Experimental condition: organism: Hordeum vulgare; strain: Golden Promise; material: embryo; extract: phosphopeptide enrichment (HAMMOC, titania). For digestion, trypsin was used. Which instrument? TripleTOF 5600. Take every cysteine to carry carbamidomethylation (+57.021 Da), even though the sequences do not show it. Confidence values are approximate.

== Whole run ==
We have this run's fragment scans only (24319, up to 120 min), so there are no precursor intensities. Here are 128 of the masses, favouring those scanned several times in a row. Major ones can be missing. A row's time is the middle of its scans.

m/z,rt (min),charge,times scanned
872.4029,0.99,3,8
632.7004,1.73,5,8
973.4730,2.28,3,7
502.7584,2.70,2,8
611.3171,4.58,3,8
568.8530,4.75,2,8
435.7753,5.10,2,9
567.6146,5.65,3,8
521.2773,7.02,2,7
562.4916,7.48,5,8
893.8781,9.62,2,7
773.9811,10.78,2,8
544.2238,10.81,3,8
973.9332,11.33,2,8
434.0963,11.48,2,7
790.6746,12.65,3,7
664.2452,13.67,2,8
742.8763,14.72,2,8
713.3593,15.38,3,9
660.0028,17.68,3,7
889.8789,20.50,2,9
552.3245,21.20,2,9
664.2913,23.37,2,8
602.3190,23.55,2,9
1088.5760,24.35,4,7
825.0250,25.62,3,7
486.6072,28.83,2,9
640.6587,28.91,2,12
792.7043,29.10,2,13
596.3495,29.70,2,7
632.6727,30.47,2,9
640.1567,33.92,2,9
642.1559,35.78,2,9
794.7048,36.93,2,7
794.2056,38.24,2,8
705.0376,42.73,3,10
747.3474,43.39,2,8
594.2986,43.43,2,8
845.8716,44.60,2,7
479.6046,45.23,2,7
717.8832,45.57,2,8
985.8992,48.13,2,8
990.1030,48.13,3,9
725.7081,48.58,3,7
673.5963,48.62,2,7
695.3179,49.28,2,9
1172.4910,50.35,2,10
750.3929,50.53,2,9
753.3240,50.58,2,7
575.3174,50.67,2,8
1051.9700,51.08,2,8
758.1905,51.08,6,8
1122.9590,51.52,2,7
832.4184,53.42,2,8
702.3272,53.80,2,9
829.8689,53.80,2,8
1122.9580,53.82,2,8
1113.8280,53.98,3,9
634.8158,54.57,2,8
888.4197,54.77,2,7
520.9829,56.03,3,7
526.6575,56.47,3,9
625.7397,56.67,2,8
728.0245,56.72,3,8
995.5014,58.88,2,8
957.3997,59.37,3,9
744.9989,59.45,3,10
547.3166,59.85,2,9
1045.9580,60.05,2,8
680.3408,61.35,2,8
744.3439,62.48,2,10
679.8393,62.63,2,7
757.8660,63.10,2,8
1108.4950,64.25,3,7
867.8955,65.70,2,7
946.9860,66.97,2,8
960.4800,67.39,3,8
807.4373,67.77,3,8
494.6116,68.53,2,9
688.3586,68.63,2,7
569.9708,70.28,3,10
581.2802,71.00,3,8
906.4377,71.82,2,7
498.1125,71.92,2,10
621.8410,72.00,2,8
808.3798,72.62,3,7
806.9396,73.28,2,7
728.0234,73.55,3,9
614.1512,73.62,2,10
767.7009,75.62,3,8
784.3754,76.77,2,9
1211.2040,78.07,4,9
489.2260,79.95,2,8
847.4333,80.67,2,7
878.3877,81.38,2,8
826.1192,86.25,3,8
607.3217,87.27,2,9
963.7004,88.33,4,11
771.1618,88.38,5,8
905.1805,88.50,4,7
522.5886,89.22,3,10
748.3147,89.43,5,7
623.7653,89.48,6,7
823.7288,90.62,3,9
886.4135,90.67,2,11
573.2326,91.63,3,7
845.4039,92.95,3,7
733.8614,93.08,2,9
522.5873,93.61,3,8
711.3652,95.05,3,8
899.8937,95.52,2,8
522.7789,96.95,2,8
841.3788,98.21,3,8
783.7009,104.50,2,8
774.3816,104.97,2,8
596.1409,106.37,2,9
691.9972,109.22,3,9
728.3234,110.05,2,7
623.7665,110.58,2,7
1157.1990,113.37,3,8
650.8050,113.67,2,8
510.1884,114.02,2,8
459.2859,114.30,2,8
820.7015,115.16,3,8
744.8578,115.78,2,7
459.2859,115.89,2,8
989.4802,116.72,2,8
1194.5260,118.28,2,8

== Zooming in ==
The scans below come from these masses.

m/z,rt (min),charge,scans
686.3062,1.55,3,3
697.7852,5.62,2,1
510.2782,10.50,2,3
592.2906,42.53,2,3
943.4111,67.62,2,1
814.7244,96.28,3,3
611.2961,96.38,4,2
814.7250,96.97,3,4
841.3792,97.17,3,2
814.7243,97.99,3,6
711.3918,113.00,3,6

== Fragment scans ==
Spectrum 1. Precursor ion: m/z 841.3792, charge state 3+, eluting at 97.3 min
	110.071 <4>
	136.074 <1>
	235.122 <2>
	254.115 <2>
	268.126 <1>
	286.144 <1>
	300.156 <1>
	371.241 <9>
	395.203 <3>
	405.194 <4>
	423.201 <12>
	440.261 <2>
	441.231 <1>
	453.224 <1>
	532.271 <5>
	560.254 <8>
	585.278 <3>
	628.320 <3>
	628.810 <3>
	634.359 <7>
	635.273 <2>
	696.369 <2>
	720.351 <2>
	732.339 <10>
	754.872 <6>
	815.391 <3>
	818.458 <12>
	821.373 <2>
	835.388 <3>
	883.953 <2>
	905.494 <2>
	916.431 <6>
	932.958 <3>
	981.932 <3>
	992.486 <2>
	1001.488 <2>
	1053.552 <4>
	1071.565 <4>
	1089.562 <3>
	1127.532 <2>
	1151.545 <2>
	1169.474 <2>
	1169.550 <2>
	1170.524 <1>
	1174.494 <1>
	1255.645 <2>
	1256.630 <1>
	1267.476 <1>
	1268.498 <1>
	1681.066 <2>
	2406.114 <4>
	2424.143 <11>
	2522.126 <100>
Fragment matches:
ion	m/z
y_3	371.241
y_6	732.339
y_8	916.431
y_19++	981.932
b_3	286.144
b_4	423.201
b_5	560.254
b_8	815.391
b_12	1127.532
b_13++	628.320
b_15++	720.351
b_23++	1174.494
y_4-H3PO4	440.261
y_6-H3PO4	634.359
y_8-H3PO4	818.458
y_11-H3PO4	1169.550
y_11-H3PO4++	585.278
y_19-H3PO4++	932.958
y_20-H3PO4++	1001.488
b_3-H2O	268.126
b_4-H2O	405.194
b_16-H3PO4++	754.872
a_4	395.203
p-H2O+++	835.388
p	2522.126
immonium H	110.071
Suggested sequence: [Acetyl]-AATHHPASPTGGKPSS[Phospho]PSPPS[Phospho]PVR
Confidence in the match: 75%
Competing matches: [Acetyl]-AATHHPASPTGGKPS[Phospho]SPSPPS[Phospho]PVR (25%)
Localization is not certain.

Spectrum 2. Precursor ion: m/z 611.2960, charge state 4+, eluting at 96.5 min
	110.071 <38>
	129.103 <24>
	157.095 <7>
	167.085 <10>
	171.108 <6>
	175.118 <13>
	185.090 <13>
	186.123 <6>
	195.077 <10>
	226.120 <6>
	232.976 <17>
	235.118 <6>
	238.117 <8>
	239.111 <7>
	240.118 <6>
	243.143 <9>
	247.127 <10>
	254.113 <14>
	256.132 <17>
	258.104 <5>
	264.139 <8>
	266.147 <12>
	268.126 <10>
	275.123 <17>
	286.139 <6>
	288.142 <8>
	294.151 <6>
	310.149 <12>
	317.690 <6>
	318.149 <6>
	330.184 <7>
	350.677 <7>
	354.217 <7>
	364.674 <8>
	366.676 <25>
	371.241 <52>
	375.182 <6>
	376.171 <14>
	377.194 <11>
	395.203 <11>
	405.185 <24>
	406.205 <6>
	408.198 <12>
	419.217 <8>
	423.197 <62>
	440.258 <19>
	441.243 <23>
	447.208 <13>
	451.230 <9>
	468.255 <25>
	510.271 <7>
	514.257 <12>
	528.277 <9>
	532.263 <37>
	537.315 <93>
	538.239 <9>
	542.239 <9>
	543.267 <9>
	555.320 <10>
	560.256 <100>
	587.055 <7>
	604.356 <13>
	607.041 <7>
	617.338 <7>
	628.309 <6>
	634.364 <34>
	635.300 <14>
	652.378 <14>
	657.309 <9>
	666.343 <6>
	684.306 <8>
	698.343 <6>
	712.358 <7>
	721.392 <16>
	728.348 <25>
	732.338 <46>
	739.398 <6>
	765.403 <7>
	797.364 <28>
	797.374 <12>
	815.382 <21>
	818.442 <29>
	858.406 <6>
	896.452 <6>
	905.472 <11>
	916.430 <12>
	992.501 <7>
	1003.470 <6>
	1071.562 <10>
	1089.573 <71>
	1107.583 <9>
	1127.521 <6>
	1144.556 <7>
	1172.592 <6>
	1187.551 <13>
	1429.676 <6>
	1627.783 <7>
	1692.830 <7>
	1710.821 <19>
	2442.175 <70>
Fragment matches:
ion	m/z
y_1	175.118
y_3	371.241
y_3++	186.123
y_4	538.239
y_5	635.300
y_5++	318.149
y_6	732.338
y_6++	366.676
y_8	916.430
y_9	1003.470
y_11	1187.551
y_14	1429.676
y_16	1627.783
y_16+++	543.267
b_2	185.090
b_3	286.139
b_4	423.197
b_5	560.256
b_6	657.309
b_7	728.348
b_7++	364.674
b_8	815.382
b_8++	408.198
b_12	1127.521
b_13++	628.309
b_18	1710.821
y_3-NH3	354.217
y_4-H3PO4	440.258
y_5-H3PO4	537.315
y_6-H3PO4	634.364
y_6-H3PO4++	317.690
y_7-H3PO4	721.392
y_8-H3PO4	818.442
y_9-H3PO4	905.472
y_11-H3PO4	1089.573
y_16-H3PO4++	765.403
b_3-H2O	268.126
b_4-H2O	405.185
b_5-H2O	542.239
b_8-H2O	797.364
b_18-H2O	1692.830
a_2	157.095
a_4	395.203
a_5	532.263
p-NH3++++	607.041
internal HP	235.118
internal PAS-H2O	238.117
internal GGK	243.143
internal PAS	256.132
internal HH	275.123
internal ATH	310.149
internal THH	376.171
internal PTGGK	441.243
internal ATHH	447.208
immonium H	110.071
Suggested sequence: [Acetyl]-AATHHPASPTGGKPSSPSPPS[Phospho]PVR
Confidence in the match: 99%

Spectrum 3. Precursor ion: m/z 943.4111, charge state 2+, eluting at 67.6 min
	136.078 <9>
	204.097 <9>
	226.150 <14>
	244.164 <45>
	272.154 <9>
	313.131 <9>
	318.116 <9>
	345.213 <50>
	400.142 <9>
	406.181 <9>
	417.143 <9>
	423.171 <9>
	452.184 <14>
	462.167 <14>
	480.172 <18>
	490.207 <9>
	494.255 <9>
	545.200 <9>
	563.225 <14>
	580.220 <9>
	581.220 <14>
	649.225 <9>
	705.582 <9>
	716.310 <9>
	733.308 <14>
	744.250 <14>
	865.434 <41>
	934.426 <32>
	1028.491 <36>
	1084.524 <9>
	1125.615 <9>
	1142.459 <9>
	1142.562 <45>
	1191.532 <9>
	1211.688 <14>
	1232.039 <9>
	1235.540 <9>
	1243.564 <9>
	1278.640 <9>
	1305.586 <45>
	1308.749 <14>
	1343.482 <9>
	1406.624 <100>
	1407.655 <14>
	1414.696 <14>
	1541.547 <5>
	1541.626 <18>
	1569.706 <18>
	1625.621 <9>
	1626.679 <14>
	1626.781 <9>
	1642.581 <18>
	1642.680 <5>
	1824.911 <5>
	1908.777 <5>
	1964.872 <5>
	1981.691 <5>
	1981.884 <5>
Fragment matches:
ion	m/z
y_2	244.164
y_3	345.213
y_7	865.434
y_8	1028.491
y_10	1305.586
y_11	1406.624
y_12	1569.706
b_5	480.172
b_6	581.220
b_13	1541.626
b_14	1642.680
b_5-H2O	462.167
b_14-NH3	1625.621
immonium Y	136.078
Suggested sequence: GSDGYTYNYYEDLTPK
Confidence in the match: 90%

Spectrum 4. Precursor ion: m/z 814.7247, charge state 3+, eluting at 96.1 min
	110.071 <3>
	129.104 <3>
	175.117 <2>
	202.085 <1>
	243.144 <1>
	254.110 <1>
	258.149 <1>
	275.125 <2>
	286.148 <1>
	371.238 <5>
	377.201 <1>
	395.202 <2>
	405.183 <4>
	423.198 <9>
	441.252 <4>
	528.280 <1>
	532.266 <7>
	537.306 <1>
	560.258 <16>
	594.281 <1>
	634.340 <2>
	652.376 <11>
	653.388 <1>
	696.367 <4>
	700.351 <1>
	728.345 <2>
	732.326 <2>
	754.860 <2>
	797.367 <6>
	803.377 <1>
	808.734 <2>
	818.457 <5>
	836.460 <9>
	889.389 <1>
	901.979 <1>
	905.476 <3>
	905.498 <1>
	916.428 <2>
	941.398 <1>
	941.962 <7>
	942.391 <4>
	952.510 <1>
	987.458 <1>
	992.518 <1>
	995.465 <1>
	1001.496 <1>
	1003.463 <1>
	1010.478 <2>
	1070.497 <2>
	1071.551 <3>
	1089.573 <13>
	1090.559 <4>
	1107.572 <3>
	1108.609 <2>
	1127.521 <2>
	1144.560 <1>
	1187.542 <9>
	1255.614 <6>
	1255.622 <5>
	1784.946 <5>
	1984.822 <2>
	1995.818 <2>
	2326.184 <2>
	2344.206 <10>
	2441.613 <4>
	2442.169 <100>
The same neutral mass as scan 2, at another charge and at about the same time. A modification may sit on another residue here, which would move the fragments between the two sites. Shared peaks include that scan's b_4, b_5, b_7, b_12, y_1, y_3, y_9 and y_11.
Fragment matches:
ion	m/z
y_1	175.117
y_3	371.238
y_6	652.376
y_8	836.460
y_9	1003.463
y_11	1187.542
y_11++	594.281
y_19++	941.962
y_20++	1010.478
b_4	423.198
b_5	560.258
b_7	728.345
b_11	1070.497
b_12	1127.521
b_13	1255.622
y_5-H2O	537.306
y_8-H2O	818.457
y_9-H3PO4	905.476
y_10-H3PO4	992.518
y_11-H3PO4	1089.573
y_19-H3PO4	1784.946
b_4-H2O	405.183
b_8-H2O	797.367
b_10-H2O	995.465
b_16-H3PO4++	754.860
a_3	258.149
a_4	395.202
a_7	700.351
internal GGK	243.144
internal HH	275.125
immonium H	110.071
Suggested sequence: [Acetyl]-AATHHPASPTGGKPSS[Phospho]PSPPSPVR
Confidence in the match: 85%
Competing matches: [Acetyl]-AATHHPASPTGGKPSSPS[Phospho]PPSPVR (10%)
Localization is not certain.

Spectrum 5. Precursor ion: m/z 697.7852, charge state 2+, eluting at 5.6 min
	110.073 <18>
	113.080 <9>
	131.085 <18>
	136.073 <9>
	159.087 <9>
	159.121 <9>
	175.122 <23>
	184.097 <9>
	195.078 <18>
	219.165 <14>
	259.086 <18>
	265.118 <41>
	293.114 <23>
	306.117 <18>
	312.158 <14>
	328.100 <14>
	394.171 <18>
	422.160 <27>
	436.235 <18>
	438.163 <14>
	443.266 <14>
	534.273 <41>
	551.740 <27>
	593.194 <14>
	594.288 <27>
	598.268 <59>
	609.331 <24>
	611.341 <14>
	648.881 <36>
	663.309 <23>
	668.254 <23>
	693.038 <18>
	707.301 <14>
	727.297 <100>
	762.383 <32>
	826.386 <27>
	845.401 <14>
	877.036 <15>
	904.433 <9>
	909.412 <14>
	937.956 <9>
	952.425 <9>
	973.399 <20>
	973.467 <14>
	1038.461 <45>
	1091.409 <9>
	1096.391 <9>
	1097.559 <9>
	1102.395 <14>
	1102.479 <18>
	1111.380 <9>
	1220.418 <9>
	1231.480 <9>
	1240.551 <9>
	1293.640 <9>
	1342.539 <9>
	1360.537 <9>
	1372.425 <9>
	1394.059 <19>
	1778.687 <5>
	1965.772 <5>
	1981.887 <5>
Fragment matches:
ion	m/z
y_1	175.122
y_4	598.268
y_5	727.297
y_6	826.386
y_7	973.399
y_8++	551.740
y_9	1231.480
b_2	293.114
b_3	422.160
b_5	668.254
b_8	1091.409
y_7-CH4SO	909.412
y_8-CH4SO	1038.461
a_2	265.118
immonium Y	136.073
Suggested sequence: YEEM[Oxidation]VEYMER
Confidence in the match: 99%

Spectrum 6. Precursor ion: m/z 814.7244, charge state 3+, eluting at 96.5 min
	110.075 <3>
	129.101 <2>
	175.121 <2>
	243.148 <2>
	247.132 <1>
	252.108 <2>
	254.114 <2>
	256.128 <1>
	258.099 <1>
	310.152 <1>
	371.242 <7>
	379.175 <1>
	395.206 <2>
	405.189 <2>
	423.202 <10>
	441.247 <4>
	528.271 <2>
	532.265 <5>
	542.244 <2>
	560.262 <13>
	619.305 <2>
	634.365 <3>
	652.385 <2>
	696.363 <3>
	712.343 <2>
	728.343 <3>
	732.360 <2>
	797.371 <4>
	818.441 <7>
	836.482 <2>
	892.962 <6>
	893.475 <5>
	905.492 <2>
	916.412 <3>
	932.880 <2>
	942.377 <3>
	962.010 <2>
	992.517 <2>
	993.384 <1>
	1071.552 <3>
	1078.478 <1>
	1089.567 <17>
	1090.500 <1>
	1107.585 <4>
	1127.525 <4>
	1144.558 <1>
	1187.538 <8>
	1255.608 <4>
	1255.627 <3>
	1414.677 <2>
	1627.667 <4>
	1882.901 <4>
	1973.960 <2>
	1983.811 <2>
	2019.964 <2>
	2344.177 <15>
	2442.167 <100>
The same precursor as scan 4 and at about the same time. The peaks in common include scan 4's b_5, b_7, b_12, b_13, y_1, y_3, y_6 and y_11.
Fragment matches:
ion	m/z
y_1	175.121
y_3	371.242
y_6	652.385
y_8	836.482
y_10	1090.500
y_11	1187.538
y_19	1882.901
y_20	2019.964
b_4	423.202
b_5	560.262
b_7	728.343
b_12	1127.525
b_13	1255.627
y_4-NH3	441.247
y_6-H2O	634.365
y_8-H2O	818.441
y_9-H3PO4	905.492
y_10-H3PO4	992.517
y_11-H3PO4	1089.567
y_19-H3PO4++	892.962
b_4-H2O	405.189
b_5-H2O	542.244
b_8-H2O	797.371
b_13-H2O++	619.305
b_21-H3PO4	1973.960
a_4	395.206
a_5	532.265
p	2442.167
internal GGK	243.148
internal ATH	310.152
immonium H	110.075
Suggested sequence: [Acetyl]-AATHHPASPTGGKPSS[Phospho]PSPPSPVR
Confidence in the match: 60%
Competing matches: [Acetyl]-AATHHPASPTGGKPSSPS[Phospho]PPSPVR (20%); [Acetyl]-AATHHPASPTGGKPS[Phospho]SPSPPSPVR (5%); [Acetyl]-AATHHPASPTGGKPSSPSPPS[Phospho]PVR (5%)
Localization is not certain.

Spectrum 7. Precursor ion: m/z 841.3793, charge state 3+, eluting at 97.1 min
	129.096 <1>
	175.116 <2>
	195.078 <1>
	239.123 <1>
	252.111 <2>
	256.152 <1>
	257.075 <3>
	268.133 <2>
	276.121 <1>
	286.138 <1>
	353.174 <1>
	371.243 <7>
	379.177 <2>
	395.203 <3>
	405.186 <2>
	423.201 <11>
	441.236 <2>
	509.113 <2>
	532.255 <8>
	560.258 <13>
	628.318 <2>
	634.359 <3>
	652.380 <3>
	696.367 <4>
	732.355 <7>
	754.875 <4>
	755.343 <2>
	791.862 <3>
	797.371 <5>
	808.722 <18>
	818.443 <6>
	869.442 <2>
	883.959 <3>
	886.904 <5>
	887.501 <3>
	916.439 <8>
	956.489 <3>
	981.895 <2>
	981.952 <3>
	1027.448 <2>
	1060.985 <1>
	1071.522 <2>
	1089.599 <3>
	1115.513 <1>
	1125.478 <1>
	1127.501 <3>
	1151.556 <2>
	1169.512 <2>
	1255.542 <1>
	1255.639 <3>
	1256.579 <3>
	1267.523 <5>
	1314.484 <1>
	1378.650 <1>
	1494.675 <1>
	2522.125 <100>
Fragment matches:
ion	m/z
y_1	175.116
y_3	371.243
y_6	652.380
y_8	916.439
y_11	1267.523
y_14++	755.343
y_19++	981.952
y_22++	1169.512
b_3	286.138
b_4	423.201
b_5	560.258
b_12	1127.501
b_13	1255.639
b_13++	628.318
y_6-H2O	634.359
y_8-H3PO4	818.443
b_3-H2O	268.133
b_4-H2O	405.186
b_8-H2O	797.371
b_16-H3PO4++	754.875
b_18-H3PO4++	886.904
b_21-H3PO4++	1027.448
a_4	395.203
p-H3PO4+++	808.722
p	2522.125
Suggested sequence: [Acetyl]-AATHHPASPTGGKPSS[Phospho]PS[Phospho]PPSPVR
Confidence in the match: 45%
Competing matches: [Acetyl]-AATHHPASPTGGKPSS[Phospho]PSPPS[Phospho]PVR (35%); [Acetyl]-AATHHPASPTGGKPS[Phospho]SPS[Phospho]PPSPVR (5%); [Acetyl]-AATHHPASPTGGKPS[Phospho]SPSPPS[Phospho]PVR (5%)
Localization is not certain.

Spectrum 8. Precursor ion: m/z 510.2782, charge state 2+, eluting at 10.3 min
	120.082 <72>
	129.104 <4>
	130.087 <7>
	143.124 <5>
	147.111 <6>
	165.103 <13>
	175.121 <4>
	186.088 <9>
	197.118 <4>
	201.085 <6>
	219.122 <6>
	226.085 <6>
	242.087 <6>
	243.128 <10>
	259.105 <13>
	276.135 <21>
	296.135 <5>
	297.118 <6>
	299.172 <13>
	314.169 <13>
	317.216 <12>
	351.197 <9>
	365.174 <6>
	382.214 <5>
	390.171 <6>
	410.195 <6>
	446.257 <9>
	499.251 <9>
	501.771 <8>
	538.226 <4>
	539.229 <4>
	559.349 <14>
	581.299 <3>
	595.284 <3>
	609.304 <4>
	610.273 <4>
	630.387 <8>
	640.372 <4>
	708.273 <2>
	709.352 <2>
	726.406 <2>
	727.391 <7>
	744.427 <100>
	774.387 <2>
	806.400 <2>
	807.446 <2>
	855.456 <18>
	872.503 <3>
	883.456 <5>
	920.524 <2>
Fragment matches:
ion	m/z
y_1	147.111
y_3	317.216
y_4	446.257
y_5	559.349
y_6	630.387
y_7	744.427
b_2	276.135
b_3	390.171
b_7	774.387
y_1-H2O	129.104
y_1-NH3	130.087
y_7-H2O	726.406
y_7-NH3	727.391
y_8-NH3	855.456
b_2-NH3	259.105
p-NH3++	501.771
internal NA	186.088
internal EA	201.085
internal NAL	299.172
internal ALE	314.169
immonium F	120.082
Suggested sequence: FQNALEAVK
Confidence in the match: 99%

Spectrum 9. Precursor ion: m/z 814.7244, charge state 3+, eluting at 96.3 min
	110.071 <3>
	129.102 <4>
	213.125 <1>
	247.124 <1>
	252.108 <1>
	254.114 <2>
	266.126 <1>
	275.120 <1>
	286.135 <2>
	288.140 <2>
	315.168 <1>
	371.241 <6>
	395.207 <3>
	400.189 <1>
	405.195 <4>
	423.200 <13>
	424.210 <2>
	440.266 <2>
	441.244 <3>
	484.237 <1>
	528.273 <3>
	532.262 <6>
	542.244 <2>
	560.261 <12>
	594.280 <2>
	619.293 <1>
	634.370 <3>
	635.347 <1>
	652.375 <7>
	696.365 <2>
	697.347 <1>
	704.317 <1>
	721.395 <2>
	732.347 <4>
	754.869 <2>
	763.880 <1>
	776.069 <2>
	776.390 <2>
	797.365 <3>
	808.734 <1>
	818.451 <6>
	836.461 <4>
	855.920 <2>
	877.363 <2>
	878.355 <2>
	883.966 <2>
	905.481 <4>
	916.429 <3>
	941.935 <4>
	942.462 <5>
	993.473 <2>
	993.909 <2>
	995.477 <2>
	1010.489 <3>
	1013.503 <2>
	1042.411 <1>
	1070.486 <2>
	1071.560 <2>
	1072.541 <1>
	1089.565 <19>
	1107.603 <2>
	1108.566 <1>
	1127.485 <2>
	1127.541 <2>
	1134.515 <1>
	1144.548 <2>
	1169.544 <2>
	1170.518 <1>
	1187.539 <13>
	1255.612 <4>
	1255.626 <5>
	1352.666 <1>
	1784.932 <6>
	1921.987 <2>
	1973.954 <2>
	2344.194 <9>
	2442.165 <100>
The same precursor as scan 4 and at about the same time. A modification may sit on another residue here, which would move the fragments between the two sites. Shared peaks include that scan's b_5, b_11, b_12, b_13, y_3, y_11, y_11++ and y_20++.
Fragment matches:
ion	m/z
y_3	371.241
y_6	732.347
y_8	916.429
y_11	1187.539
y_11++	594.280
y_20++	1010.489
b_3	286.135
b_4	423.200
b_5	560.261
b_11	1070.486
b_12	1127.541
b_13	1255.612
b_14	1352.666
b_16++	763.880
b_18++	855.920
b_23++	1134.515
y_4-H3PO4	440.266
y_6-H3PO4	634.370
y_7-H3PO4	721.395
y_8-H3PO4	818.451
y_9-H3PO4	905.481
y_11-H3PO4	1089.565
y_11-H2O	1169.544
y_11-NH3	1170.518
y_19-H3PO4	1784.932
y_20-H3PO4	1921.987
b_4-H2O	405.195
b_5-H2O	542.244
b_8-H2O	797.365
b_10-H2O	995.477
b_16-H2O++	754.869
b_21-H3PO4	1973.954
a_4	395.207
a_5	532.262
p-H2O+++	808.734
p	2442.165
internal PTGGK	441.244
immonium H	110.071
Suggested sequence: [Acetyl]-AATHHPASPTGGKPSSPSPPS[Phospho]PVR
Confidence in the match: 65%
Competing matches: [Acetyl]-AATHHPASPTGGKPSS[Phospho]PSPPSPVR (15%); [Acetyl]-AATHHPASPTGGKPSSPS[Phospho]PPSPVR (15%)
Localization is not certain.

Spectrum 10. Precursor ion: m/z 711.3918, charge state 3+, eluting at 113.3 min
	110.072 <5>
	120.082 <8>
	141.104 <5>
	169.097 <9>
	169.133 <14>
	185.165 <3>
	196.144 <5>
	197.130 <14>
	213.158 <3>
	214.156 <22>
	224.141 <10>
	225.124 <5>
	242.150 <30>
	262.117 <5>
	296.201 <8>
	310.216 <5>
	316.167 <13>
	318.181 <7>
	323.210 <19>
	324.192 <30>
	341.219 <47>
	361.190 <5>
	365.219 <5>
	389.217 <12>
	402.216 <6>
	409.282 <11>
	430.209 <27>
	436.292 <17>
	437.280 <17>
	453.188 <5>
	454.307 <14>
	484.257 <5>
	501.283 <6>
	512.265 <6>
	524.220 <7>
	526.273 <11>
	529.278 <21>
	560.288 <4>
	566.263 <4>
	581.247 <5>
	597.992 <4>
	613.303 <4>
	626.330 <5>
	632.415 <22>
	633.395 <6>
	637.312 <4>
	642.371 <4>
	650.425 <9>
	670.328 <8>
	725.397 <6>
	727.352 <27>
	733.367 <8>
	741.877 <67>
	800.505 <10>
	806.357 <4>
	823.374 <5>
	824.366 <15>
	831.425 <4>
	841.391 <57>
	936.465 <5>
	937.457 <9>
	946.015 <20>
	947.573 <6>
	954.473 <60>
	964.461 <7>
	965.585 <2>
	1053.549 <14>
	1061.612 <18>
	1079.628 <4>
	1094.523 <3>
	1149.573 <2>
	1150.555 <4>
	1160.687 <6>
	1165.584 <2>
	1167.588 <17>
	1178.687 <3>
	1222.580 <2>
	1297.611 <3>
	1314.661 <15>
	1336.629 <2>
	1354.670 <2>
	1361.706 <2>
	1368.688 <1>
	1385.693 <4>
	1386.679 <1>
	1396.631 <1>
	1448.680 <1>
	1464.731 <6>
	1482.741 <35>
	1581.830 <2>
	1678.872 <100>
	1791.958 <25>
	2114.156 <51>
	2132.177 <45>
Fragment matches:
ion	m/z
y_3	318.181
y_4	389.217
y_5	526.273
y_6	613.303
y_7	670.328
y_8	727.352
y_9	841.391
y_10	954.473
y_11	1053.549
y_12	1167.588
y_13	1314.661
y_14	1385.693
y_15	1482.741
y_15++	741.877
y_16	1581.830
y_17	1678.872
y_18	1791.958
y_18+++	597.992
y_19++	946.015
b_2	242.150
b_3	341.219
b_4	454.307
b_6	650.425
b_9	965.585
b_10	1079.628
b_11	1178.687
y_9-H2O	823.374
y_9-NH3	824.366
y_10-H2O	936.465
y_10-NH3	937.457
y_12-H2O	1149.573
y_12-NH3	1150.555
y_14-NH3	1368.688
y_15-H2O	1464.731
y_15-NH3++	733.367
y_17-NH3++	831.425
b_2-H2O	224.141
b_2-NH3	225.124
b_3-H2O	323.210
b_3-NH3	324.192
b_4-H2O	436.292
b_4-NH3	437.280
b_6-H2O	632.415
b_6-NH3	633.395
b_8-H2O	800.505
b_9-H2O	947.573
b_10-H2O	1061.612
b_11-H2O	1160.687
a_2	214.156
p	2132.177
internal PA-CO	141.104
internal PA	169.097
internal PV-CO	169.133
internal LV-CO	185.165
internal PV	197.130
internal LV	213.158
internal FN	262.117
internal PAF	316.167
internal FNV	361.190
internal PVPA	365.219
internal VLPV	409.282
internal PAFN	430.209
internal PAFNV	529.278
internal PVPAFN	626.330
immonium H	110.072
immonium F	120.082
Suggested sequence: QLVLPVPAFNVINGGSHAGNK
Confidence in the match: 99%

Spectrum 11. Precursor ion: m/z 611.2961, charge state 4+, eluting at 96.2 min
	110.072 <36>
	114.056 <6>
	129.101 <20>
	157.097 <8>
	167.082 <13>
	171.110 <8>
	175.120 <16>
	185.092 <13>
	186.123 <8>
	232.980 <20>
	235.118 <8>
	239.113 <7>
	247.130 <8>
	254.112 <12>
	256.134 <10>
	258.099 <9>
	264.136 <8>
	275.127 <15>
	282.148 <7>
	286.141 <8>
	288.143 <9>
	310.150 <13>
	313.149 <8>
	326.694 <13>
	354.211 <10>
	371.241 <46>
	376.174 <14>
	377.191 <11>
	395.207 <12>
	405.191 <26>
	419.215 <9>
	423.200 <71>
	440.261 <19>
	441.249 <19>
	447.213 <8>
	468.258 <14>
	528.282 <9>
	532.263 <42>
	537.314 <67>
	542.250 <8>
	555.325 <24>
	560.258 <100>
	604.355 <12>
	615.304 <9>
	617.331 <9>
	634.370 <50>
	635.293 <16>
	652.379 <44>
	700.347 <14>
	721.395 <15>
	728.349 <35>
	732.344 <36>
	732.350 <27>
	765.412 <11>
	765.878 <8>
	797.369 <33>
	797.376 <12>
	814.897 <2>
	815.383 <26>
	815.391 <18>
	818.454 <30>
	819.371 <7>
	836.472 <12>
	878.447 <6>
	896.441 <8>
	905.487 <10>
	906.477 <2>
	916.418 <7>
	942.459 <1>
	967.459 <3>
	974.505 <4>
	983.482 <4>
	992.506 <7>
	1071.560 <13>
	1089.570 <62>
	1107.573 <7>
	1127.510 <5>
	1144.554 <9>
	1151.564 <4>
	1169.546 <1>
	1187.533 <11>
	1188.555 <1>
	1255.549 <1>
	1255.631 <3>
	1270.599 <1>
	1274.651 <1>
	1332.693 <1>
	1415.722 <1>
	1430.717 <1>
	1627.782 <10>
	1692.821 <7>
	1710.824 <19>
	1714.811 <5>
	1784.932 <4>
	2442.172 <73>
Same precursor as scan 2 and at about the same time. The peaks in common include that scan's y_1, y_3, y_3++, y_5, y_6, y_8, y_11 and y_16.
Fragment matches:
ion	m/z
y_1	175.120
y_3	371.241
y_3++	186.123
y_5	635.293
y_6	732.344
y_7	819.371
y_8	916.418
y_11	1187.533
y_15++	765.878
y_16	1627.782
y_17	1714.811
b_1	114.056
b_2	185.092
b_3	286.141
b_4	423.200
b_5	560.258
b_7	728.349
b_8	815.383
b_12	1127.510
b_13	1255.631
b_13+++	419.215
b_18	1710.824
y_3-NH3	354.211
y_4-H3PO4	440.261
y_5-H3PO4	537.314
y_6-H3PO4	634.370
y_7-H3PO4	721.395
y_8-H3PO4	818.454
y_9-H3PO4	905.487
y_10-H3PO4	992.506
y_11-H3PO4	1089.570
y_11-H2O	1169.546
y_16-H3PO4++	765.412
y_19-H3PO4	1784.932
b_2-H2O	167.082
b_4-H2O	405.191
b_5-H2O	542.250
b_8-H2O	797.369
b_18-H2O	1692.821
a_2	157.097
a_4	395.207
a_5	532.263
p	2442.172
internal HP	235.118
internal TH	239.113
internal HH-CO	247.130
internal HH	275.127
internal ATH	310.150
internal PTGG	313.149
internal THH	376.174
internal PTGGK	441.249
internal ATHH	447.213
immonium H	110.072
Suggested sequence: [Acetyl]-AATHHPASPTGGKPSSPSPPS[Phospho]PVR
Confidence in the match: 70%
Competing matches: [Acetyl]-AATHHPASPTGGKPSSPS[Phospho]PPSPVR (30%)
Localization is not certain.

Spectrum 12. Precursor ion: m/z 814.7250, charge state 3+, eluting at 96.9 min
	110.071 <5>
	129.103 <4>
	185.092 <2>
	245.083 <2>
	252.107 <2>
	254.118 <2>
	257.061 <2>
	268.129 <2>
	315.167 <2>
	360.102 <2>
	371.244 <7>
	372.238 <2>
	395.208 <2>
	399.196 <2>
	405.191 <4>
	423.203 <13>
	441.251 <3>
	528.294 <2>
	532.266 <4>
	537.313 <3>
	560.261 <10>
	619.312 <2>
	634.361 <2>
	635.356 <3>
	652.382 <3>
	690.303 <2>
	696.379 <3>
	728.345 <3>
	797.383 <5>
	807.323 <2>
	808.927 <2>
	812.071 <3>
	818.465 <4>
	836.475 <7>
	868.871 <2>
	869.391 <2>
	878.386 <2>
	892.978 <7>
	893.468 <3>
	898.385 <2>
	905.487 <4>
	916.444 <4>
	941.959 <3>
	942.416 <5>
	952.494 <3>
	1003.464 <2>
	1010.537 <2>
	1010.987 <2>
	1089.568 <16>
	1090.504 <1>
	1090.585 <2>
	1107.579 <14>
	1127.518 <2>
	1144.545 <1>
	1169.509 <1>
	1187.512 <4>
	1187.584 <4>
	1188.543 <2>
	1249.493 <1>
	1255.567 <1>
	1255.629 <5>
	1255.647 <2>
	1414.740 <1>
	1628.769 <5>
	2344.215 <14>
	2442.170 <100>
Fragment matches:
ion	m/z
y_3	371.244
y_6	652.382
y_8	916.444
y_9	1003.464
y_10	1090.504
y_19++	941.959
b_2	185.092
b_4	423.203
b_5	560.261
b_7	728.345
b_12	1127.518
b_13	1255.629
y_4-NH3	441.251
y_5-H2O	537.313
y_6-H2O	634.361
y_6-NH3	635.356
y_8-H3PO4	818.465
y_9-H3PO4	905.487
y_11-H3PO4	1089.568
y_17-H3PO4++	808.927
y_19-H3PO4++	892.978
b_3-H2O	268.129
b_4-H2O	405.191
b_8-H2O	797.383
b_8-H2O++	399.196
b_13-H2O++	619.312
a_4	395.208
a_5	532.266
p	2442.170
immonium H	110.071
Suggested sequence: [Acetyl]-AATHHPASPTGGKPSSPS[Phospho]PPSPVR
Confidence in the match: 40%
Competing matches: [Acetyl]-AATHHPASPTGGKPSS[Phospho]PSPPSPVR (40%); [Acetyl]-AATHHPAS[Phospho]PTGGKPSSPSPPSPVR (5%)
Localization is not certain.

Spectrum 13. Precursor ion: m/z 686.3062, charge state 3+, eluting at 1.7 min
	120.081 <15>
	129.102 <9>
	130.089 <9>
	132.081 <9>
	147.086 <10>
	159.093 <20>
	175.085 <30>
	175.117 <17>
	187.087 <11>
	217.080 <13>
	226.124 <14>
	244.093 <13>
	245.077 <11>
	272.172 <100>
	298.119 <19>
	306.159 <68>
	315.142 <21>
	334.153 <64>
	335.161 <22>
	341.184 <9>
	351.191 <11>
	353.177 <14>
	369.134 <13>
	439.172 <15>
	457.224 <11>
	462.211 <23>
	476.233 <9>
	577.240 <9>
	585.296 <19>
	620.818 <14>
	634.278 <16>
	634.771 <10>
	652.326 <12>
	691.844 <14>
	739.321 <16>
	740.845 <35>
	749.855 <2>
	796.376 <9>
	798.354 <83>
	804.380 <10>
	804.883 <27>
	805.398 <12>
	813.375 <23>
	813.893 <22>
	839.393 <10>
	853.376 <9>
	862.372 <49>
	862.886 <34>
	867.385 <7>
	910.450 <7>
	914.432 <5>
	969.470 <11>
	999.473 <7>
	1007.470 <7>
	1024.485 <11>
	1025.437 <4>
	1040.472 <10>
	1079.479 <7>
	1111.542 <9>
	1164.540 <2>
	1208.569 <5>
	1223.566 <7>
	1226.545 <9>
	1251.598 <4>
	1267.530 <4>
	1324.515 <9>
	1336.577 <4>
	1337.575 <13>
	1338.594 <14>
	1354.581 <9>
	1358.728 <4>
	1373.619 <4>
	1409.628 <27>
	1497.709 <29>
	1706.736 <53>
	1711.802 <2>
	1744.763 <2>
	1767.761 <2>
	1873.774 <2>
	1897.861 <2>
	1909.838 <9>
Fragment matches:
ion	m/z
y_1	175.117
y_2	272.172
y_3	439.172
y_6	739.321
y_7	867.385
y_9	1025.437
y_12	1267.530
y_12++	634.278
y_13	1338.594
y_14	1409.628
y_15++	740.845
y_16++	798.354
y_17++	862.372
y_18	1909.838
b_2	334.153
b_3	462.211
b_4	577.240
y_12-H3PO4++	585.296
y_13-H3PO4++	620.818
y_15-H3PO4++	691.844
y_16-H3PO4	1497.709
y_17-NH3	1706.736
y_17-H3PO4++	813.375
y_17-H2O++	853.376
a_2	306.159
internal QD	244.093
internal WQ	315.142
immonium F	120.081
immonium W	159.093
Suggested sequence: FWQDAAAGANASQSGRS[Phospho]PR
Confidence in the match: 98%

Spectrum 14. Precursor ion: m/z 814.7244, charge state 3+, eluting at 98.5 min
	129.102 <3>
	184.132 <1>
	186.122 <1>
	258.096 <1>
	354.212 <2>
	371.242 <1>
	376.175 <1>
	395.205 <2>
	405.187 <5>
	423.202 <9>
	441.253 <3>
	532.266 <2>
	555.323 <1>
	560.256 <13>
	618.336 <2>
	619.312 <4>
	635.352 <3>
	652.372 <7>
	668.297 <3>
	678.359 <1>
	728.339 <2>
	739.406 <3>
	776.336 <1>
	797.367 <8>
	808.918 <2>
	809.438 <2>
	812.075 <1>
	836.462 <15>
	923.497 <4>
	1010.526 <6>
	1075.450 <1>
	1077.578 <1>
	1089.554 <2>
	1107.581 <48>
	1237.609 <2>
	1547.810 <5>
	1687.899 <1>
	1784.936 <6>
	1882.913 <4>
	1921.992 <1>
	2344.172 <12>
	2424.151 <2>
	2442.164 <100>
Same precursor as scan 4, but 2 min later. A modification may sit on another residue here, which would move the fragments between the two sites. Shared peaks include that scan's b_4, b_5, b_7, y_3, y_6 and y_8.
Fragment matches:
ion	m/z
y_3	371.242
y_3++	186.122
y_5	555.323
y_6	652.372
y_7	739.406
y_8	836.462
y_9	923.497
y_10	1010.526
y_11	1107.581
y_12++	618.336
y_16	1547.810
y_19	1882.913
b_4	423.202
b_5	560.256
b_7	728.339
b_13++	668.297
y_3-NH3	354.212
y_4-NH3	441.253
y_6-NH3	635.352
y_11-H2O	1089.554
y_17-H3PO4++	808.918
y_18-H3PO4	1687.899
y_19-H3PO4	1784.936
y_20-H3PO4	1921.992
b_4-H2O	405.187
b_8-H3PO4	797.367
b_10-H2O	1075.450
b_13-H3PO4	1237.609
b_13-H3PO4++	619.312
a_4	395.205
a_5	532.266
p	2442.164
internal THH	376.175
Suggested sequence: [Acetyl]-AATHHPAS[Phospho]PTGGKPSSPSPPSPVR
Confidence in the match: 99%

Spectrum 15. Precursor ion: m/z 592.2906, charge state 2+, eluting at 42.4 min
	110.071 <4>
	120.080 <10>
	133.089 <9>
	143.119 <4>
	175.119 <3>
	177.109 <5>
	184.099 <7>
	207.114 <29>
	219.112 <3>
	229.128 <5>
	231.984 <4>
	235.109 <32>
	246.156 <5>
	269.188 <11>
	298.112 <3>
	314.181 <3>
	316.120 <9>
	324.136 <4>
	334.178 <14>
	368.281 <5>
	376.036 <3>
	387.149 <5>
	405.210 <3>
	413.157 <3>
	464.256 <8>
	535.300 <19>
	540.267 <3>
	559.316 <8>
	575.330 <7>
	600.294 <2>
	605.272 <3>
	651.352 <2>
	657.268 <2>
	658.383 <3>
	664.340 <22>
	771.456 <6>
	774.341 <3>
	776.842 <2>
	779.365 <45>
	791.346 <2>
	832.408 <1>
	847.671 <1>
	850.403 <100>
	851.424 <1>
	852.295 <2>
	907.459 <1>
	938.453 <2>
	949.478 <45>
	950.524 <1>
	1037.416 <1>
Fragment matches:
ion	m/z
y_1	175.119
y_2	246.156
y_4	464.256
y_5	535.300
y_6	664.340
y_7	779.365
y_8	850.403
y_9	949.478
b_2	235.109
b_3	334.178
b_4	405.210
b_8	791.346
y_2-NH3	229.128
y_8-H2O	832.408
y_10-NH3++	540.267
a_2	207.114
internal AF	219.112
internal ADEA	387.149
immonium F	120.080
Suggested sequence: SFVADEAAFAR
Confidence in the match: 99%

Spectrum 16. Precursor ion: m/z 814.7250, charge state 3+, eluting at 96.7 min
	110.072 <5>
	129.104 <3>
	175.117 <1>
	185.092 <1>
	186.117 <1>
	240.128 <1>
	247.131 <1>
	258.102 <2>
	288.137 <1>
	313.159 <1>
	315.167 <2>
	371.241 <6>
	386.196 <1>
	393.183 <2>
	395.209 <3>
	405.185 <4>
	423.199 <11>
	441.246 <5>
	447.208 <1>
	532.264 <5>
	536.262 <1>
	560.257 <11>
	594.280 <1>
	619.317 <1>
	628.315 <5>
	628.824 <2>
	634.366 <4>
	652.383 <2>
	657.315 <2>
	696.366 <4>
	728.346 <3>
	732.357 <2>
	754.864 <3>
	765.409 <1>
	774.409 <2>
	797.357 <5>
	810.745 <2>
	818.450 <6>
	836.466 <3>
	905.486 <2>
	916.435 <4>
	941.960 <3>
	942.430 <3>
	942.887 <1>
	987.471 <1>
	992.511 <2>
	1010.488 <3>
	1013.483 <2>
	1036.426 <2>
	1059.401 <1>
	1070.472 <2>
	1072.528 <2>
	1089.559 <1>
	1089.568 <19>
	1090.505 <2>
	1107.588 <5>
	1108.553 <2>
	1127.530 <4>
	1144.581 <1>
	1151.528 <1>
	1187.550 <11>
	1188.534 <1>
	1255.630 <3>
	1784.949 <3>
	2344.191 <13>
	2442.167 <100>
Fragment matches:
ion	m/z
y_1	175.117
y_3	371.241
y_6	652.383
y_8	836.466
y_10	1090.505
y_11	1187.550
y_11++	594.280
y_19++	941.960
y_20++	1010.488
b_2	185.092
b_4	423.199
b_5	560.257
b_6	657.315
b_7	728.346
b_10	1013.483
b_12	1127.530
b_13	1255.630
b_13++	628.315
y_4-NH3	441.246
y_6-H2O	634.366
y_8-H2O	818.450
y_9-H3PO4	905.486
y_10-H3PO4	992.511
y_11-H3PO4	1089.568
y_16-H3PO4++	765.409
y_19-H3PO4	1784.949
b_4-H2O	405.185
b_13-H2O++	619.317
b_16-H3PO4++	754.864
b_21-H3PO4++	987.471
a_5	532.264
p	2442.167
internal ATHH	447.208
immonium H	110.072
Suggested sequence: [Acetyl]-AATHHPASPTGGKPSS[Phospho]PSPPSPVR
Confidence in the match: 35%
Competing matches: [Acetyl]-AATHHPASPTGGKPSSPSPPS[Phospho]PVR (35%); [Acetyl]-AATHHPASPTGGKPSSPS[Phospho]PPSPVR (25%)
Localization is not certain.

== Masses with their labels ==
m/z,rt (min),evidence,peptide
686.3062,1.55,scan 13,FWQDAAAGANASQSGRS[Phospho]PR
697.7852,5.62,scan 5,YEEM[Oxidation]VEYMER
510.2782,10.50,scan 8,FQNALEAVK
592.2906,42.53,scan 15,SFVADEAAFAR
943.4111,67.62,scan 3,GSDGYTYNYYEDLTPK
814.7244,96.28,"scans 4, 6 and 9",[Acetyl]-AATHHPASPTGGKPSS[Phospho]PSPPSPVR (site uncertain)
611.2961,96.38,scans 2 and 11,[Acetyl]-AATHHPASPTGGKPSSPSPPS[Phospho]PVR
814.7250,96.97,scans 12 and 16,[Acetyl]-AATHHPASPTGGKPSSPS[Phospho]PPSPVR (site uncertain)
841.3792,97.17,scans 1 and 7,[Acetyl]-AATHHPASPTGGKPSS[Phospho]PSPPS[Phospho]PVR (site uncertain)
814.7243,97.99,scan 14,[Acetyl]-AATHHPAS[Phospho]PTGGKPSSPSPPSPVR
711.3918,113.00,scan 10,QLVLPVPAFNVINGGSHAGNK